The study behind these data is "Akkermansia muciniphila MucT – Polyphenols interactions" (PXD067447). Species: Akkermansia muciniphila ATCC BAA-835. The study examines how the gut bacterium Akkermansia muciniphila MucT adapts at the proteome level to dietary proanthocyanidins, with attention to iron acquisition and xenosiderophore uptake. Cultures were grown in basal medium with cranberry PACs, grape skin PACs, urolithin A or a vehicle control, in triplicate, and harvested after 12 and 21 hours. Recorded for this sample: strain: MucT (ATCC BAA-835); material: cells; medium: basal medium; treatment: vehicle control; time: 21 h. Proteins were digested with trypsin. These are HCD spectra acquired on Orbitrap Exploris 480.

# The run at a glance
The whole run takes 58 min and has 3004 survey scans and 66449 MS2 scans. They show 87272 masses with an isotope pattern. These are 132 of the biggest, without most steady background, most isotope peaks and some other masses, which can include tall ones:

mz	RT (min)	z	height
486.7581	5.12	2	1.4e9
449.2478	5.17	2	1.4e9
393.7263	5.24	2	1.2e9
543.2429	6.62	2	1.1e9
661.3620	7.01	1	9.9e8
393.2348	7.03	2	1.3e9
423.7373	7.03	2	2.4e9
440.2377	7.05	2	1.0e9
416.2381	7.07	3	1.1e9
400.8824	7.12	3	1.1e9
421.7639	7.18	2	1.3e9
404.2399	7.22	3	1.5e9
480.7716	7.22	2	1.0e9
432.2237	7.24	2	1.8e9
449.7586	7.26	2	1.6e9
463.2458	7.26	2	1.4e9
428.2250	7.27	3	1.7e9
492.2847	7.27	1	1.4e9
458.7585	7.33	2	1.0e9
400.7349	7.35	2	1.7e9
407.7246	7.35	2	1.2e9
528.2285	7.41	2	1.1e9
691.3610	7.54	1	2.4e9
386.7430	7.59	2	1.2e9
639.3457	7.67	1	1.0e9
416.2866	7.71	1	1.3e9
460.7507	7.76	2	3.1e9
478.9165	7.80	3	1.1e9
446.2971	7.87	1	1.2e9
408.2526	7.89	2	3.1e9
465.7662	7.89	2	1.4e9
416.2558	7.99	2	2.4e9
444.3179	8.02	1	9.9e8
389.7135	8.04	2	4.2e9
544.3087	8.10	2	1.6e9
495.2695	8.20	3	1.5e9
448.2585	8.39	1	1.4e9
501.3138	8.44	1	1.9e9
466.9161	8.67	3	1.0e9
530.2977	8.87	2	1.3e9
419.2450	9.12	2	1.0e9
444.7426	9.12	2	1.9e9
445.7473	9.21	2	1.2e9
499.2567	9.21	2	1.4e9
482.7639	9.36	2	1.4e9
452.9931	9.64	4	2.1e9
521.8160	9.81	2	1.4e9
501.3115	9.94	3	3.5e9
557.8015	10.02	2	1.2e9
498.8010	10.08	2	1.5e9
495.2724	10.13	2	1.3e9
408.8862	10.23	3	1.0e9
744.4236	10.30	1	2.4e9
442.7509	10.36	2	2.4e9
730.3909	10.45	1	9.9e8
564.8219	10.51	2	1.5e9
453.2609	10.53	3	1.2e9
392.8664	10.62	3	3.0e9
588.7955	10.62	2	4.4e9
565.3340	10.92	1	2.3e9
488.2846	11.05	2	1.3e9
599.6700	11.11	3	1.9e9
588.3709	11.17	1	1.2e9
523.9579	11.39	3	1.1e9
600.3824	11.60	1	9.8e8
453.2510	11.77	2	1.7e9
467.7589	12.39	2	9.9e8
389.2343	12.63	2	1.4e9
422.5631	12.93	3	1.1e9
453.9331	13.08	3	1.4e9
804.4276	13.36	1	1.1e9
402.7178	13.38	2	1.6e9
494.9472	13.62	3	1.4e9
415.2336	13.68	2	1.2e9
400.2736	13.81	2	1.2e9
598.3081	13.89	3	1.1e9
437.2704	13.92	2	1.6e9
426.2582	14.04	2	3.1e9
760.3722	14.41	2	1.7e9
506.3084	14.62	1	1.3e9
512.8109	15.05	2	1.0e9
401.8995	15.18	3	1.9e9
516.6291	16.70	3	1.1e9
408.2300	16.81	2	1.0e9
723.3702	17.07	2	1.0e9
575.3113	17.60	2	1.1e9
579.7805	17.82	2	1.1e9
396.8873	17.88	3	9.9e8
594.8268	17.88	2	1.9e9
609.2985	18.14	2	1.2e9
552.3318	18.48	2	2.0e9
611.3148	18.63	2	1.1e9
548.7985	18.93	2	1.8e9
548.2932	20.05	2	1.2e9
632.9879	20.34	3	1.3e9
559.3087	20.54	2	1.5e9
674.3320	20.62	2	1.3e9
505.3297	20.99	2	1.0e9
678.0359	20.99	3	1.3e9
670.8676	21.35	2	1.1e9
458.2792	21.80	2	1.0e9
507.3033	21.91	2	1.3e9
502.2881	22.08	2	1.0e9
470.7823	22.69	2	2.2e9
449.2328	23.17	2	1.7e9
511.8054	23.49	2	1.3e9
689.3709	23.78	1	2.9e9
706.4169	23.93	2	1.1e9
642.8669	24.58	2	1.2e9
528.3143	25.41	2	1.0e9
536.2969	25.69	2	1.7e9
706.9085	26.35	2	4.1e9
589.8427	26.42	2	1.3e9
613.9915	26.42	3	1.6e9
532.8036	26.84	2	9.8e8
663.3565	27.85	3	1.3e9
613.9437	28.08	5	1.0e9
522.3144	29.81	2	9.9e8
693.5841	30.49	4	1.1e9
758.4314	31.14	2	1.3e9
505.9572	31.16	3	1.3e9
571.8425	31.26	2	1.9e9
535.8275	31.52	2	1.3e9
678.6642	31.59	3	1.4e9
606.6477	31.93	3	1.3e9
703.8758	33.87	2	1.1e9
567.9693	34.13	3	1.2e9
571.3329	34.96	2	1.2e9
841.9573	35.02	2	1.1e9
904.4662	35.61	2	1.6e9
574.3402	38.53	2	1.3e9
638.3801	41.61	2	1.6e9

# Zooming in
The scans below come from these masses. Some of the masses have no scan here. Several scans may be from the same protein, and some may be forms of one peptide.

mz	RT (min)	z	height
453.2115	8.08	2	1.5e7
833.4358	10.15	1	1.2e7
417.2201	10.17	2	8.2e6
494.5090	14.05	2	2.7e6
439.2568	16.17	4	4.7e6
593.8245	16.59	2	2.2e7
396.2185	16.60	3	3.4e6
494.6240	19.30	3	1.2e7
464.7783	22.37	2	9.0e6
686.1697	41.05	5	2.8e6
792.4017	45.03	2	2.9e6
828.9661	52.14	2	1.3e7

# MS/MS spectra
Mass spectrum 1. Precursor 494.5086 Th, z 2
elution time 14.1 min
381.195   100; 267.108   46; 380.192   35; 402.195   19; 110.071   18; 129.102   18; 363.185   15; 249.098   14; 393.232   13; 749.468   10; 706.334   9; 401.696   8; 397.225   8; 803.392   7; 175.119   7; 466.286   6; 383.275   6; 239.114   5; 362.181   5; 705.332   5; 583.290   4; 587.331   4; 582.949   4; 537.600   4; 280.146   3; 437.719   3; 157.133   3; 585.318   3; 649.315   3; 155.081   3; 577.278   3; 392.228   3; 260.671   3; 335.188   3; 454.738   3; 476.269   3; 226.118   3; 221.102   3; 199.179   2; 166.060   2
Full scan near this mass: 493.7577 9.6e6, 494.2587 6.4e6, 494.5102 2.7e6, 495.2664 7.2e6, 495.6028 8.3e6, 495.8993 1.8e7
Peak annotations: nothing assigned
Best hit: none found

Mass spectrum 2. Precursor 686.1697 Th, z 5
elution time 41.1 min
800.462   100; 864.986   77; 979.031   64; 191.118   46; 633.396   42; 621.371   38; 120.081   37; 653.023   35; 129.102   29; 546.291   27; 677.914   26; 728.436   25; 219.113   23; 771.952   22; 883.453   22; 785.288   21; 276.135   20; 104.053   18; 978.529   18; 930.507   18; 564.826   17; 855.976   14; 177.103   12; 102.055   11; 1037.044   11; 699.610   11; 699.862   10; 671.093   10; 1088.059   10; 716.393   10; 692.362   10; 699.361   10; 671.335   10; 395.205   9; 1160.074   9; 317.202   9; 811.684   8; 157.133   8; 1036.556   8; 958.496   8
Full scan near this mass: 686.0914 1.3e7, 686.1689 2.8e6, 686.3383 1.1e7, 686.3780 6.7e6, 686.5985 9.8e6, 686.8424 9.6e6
Peak annotations:
102.055,immonium E
104.053,immonium M
129.102,y1-18
157.133,a2
317.202,y5(2+)
633.396,y5
692.362,y17(3+)
Best hit: ALKELADAAERLAMTSSEHHKYDILPILYK (tentative)

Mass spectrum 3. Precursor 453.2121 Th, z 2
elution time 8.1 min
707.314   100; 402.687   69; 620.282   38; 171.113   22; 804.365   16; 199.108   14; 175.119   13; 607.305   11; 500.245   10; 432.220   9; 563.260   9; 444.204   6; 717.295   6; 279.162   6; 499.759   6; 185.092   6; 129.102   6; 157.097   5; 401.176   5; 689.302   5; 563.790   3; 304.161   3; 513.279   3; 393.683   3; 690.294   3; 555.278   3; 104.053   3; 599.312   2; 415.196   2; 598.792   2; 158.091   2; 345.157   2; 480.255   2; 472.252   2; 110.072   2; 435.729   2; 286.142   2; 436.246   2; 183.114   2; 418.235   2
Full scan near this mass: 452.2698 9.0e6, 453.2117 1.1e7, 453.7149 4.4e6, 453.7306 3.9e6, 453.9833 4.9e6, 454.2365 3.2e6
Peak annotations:
104.053,immonium M
157.097,int PS-28
158.091,y1-17
171.113,a2
175.119,y1
185.092,int PS
199.108,b2
286.142,b3
304.161,y2
345.157,y6-18(2+)
393.683,y7-18(2+)
402.687,y7(2+)
415.196,y3-17
432.220,y3
444.204,precursor-18(2+)
563.260,y4
620.282,y5
689.302,y6-18
707.314,y6
804.365,y7
Best hit: TPSGMQER (confident)

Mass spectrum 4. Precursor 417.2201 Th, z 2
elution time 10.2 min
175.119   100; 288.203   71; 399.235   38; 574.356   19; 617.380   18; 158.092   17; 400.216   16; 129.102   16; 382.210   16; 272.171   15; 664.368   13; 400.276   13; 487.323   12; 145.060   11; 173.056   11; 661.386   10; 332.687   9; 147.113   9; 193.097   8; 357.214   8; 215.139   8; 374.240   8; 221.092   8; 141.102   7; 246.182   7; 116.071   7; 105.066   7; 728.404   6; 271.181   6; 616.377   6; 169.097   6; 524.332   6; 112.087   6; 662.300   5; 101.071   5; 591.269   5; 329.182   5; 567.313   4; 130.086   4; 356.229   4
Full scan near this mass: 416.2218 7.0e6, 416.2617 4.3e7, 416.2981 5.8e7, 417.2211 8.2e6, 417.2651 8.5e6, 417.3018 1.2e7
Peak annotations:
101.071,immonium Q
129.102,y1-18
130.086,y1-17
145.060,a2
147.113,y1
173.056,b2
246.182,y2
356.229,y3-18
357.214,y3-17
374.240,y3
487.323,y4
574.356,y5
661.386,y6
Best hit: DGSSIQVK (fairly confident)

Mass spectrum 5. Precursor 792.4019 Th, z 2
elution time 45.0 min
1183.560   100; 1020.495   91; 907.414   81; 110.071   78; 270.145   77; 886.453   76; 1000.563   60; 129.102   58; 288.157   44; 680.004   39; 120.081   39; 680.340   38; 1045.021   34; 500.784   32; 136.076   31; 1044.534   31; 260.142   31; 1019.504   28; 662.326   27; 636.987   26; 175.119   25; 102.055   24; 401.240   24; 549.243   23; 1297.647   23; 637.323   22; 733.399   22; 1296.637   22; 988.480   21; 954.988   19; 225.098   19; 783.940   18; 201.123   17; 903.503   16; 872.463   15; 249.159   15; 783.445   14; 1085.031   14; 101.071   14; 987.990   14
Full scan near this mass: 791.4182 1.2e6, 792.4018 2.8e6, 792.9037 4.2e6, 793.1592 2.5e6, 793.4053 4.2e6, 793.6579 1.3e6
Peak annotations:
102.055,immonium E
136.076,immonium Y
175.119,y1
270.145,b3-18
288.157,b3
401.240,b4
549.243,y4
662.326,y5
907.414,y7
1020.495,y8
1183.560,y9
1296.637,y10
1297.647,y10 iso1
Best hit: SSLLYLNMLNEMR (confident)

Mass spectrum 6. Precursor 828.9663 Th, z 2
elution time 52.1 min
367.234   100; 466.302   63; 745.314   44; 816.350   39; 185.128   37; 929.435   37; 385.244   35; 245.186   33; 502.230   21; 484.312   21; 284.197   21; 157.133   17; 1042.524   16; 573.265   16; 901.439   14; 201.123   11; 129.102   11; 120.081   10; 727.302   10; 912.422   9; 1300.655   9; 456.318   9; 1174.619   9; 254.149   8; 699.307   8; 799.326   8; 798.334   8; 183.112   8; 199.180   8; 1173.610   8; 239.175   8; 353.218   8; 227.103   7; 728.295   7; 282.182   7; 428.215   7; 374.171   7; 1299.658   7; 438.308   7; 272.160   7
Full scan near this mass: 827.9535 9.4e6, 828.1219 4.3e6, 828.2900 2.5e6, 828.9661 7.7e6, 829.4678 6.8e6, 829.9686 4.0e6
Peak annotations:
120.081,immonium F
157.133,a2
183.112,int VT-18
185.128,b2
201.123,int VT
227.103,int PE
245.186,y2
284.197,b3
367.234,b4-18
374.171,int PEF
385.244,b4
456.318,a5
466.302,b5-18
484.312,b5
502.230,int PEFQ
573.265,int PEFQA
1173.610,y11
1174.619,y11 iso1
1299.658,b13
1300.655,b13 iso1
Best hit: ALVTVPEFQAGDALIL (fairly confident)

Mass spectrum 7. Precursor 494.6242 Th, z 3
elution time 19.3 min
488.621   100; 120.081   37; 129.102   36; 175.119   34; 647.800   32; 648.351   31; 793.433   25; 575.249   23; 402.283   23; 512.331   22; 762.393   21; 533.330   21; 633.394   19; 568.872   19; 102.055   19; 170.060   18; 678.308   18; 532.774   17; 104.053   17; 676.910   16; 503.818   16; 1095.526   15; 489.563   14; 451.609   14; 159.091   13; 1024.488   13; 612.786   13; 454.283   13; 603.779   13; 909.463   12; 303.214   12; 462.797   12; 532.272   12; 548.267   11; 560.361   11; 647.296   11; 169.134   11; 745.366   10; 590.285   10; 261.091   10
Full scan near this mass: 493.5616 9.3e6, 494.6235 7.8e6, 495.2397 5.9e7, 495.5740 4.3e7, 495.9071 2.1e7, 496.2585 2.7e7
Peak annotations:
102.055,a1
175.119,y1
451.609,y11(3+)
454.283,y7-17(2+)
462.797,y7(2+)
488.621,precursor-18(3+)
503.818,y8-17(2+)
512.331,y8(2+)
560.361,y9-17(2+)
568.872,y9(2+)
633.394,y10(2+)
676.910,y11(2+)
Best hit: ESELVLRVPQRR (confident)
Likely also present: KMEADFNDMVKR [z=3] - y2 303.214, y3 402.283, b5 575.249, y5 648.351, y6 762.393, y7 909.463, y8 1024.488, y9 1095.526

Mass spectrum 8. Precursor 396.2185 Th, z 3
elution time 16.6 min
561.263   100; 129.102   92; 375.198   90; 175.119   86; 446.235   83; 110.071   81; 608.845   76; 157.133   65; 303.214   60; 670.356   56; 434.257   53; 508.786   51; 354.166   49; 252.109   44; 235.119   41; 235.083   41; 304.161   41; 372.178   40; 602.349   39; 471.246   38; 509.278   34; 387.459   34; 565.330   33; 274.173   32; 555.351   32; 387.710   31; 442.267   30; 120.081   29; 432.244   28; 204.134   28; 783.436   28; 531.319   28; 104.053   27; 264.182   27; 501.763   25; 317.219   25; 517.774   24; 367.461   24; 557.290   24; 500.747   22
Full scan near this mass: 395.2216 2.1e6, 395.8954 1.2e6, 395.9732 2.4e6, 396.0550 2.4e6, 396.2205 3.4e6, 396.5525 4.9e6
Peak annotations:
157.133,a2
175.119,y1
304.161,y2
375.198,y3
442.267,b4
446.235,y4
501.763,y9(2+)
555.351,b5
561.263,y5
Best hit: ALKELADAAER (confident)

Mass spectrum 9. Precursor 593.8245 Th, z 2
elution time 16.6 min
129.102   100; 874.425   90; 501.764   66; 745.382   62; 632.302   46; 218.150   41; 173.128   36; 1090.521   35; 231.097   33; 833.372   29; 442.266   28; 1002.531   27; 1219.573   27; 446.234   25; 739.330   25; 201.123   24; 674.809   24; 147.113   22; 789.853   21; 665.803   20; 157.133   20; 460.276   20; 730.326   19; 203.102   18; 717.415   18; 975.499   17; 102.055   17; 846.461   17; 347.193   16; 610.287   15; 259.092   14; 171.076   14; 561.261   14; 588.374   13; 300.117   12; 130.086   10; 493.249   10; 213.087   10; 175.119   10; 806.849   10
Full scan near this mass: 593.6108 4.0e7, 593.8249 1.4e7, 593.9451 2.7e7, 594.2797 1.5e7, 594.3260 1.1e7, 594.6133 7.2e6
The same neutral mass as scan 8, at another charge and at about the same time. Shared peaks include scan 8's b4, y1, y4, y5 and y9(2+).
Peak annotations:
102.055,immonium E
157.133,a2
175.119,y1
442.266,b4
446.234,y4
493.249,y9-17(2+)
501.764,y9(2+)
561.261,y5
632.302,y6
745.382,y7
874.425,y8
Best hit: ALKELADAAER (confident)
Likely also present: ISTEEEDEEEKLEAK [z=3] - y1 147.113, b2 201.123, y2 218.150, y3 347.193, y4 460.276, y5 588.374, y6 717.415, y7 846.461, y8 975.499, y9 1090.521, y10 1219.573

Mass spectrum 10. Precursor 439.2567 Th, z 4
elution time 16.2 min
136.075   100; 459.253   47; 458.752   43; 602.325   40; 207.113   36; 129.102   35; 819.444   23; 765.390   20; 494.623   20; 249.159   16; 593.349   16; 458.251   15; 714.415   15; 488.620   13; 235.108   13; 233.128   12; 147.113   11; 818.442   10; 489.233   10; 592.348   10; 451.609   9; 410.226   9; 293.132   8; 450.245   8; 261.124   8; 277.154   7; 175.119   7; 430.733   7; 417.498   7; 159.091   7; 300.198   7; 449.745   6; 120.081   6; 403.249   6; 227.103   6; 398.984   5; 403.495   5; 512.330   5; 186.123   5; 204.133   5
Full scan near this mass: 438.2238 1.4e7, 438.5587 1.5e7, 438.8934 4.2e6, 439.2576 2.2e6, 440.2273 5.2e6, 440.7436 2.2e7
Relative to scan 7, this peptide measures about 272.15 Da heavier. The peaks in common include scan 7's y1, y8(2+) and y11(3+).
Peak annotations:
175.119,y1
417.498,y14(4+)
451.609,y11(3+)
489.233,b5
494.623,y12(3+)
512.330,y8(2+)
Best hit: SGKESELVLRVPQRR (fairly confident)

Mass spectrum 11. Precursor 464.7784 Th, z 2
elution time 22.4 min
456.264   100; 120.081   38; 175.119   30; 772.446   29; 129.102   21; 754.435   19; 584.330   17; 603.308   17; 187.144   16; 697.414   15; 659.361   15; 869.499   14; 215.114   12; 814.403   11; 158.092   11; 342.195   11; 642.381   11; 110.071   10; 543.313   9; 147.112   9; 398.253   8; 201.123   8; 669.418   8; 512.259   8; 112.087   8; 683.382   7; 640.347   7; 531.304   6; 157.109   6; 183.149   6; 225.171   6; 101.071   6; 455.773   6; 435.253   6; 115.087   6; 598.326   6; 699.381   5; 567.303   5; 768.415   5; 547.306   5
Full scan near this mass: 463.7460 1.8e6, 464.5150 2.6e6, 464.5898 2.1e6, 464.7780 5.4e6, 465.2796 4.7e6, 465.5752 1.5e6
Peak annotations:
101.071,immonium Q
112.087,immonium R-17
157.109,y1-18
158.092,y1-17
175.119,y1
215.114,y2-17
398.253,b3
455.773,precursor-18(2+)
456.264,precursor-17(2+)
531.304,y4
567.303,b4-17
584.330,b4
659.361,y5
669.418,a5
697.414,b5
754.435,b6
772.446,y6
Best hit: RLQWLGR (confident)

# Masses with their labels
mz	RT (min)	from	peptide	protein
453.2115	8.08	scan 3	TPSGMQER	Efflux transporter, RND family, MFP subunit (B2UNN6)
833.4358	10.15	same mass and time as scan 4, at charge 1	DGSSIQVK	Efflux transporter, RND family, MFP subunit (B2UNN6)
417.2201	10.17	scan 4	DGSSIQVK	Efflux transporter, RND family, MFP subunit (B2UNN6)
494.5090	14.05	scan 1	unknown	-
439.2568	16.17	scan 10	SGKESELVLRVPQRR	Efflux transporter, RND family, MFP subunit (B2UNN6)
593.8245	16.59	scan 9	ALKELADAAER	Phosphate transporter (B2UM10)
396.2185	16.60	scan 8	ALKELADAAER	Phosphate transporter (B2UM10)
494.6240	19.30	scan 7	ESELVLRVPQRR	Efflux transporter, RND family, MFP subunit (B2UNN6)
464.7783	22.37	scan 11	RLQWLGR	Efflux transporter, RND family, MFP subunit (B2UNN6)
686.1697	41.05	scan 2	ALKELADAAERLAMTSSEHHKYDILPILYK (uncertain)	Phosphate transporter (B2UM10), if the peptide is right
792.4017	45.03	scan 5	SSLLYLNMLNEMR	Phosphate transporter (B2UM10)
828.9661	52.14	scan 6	ALVTVPEFQAGDALIL	Efflux transporter, RND family, MFP subunit (B2UNN6)

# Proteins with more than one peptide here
- Scans 3, 4, 6, 7, 10 and 11: 6 peptides of Efflux transporter, RND family, MFP subunit (Amuc_1939, B2UNN6). These scans cover residues 151-165, 261-267, 328-343 and 355-370 of its 370 residues.
- Scans 5, 8 and 9: 2 peptides of Phosphate transporter (Amuc_1634, B2UM10). These scans cover residues 574-584 and 715-727 of its 746 residues. Scan 2 may belong here too.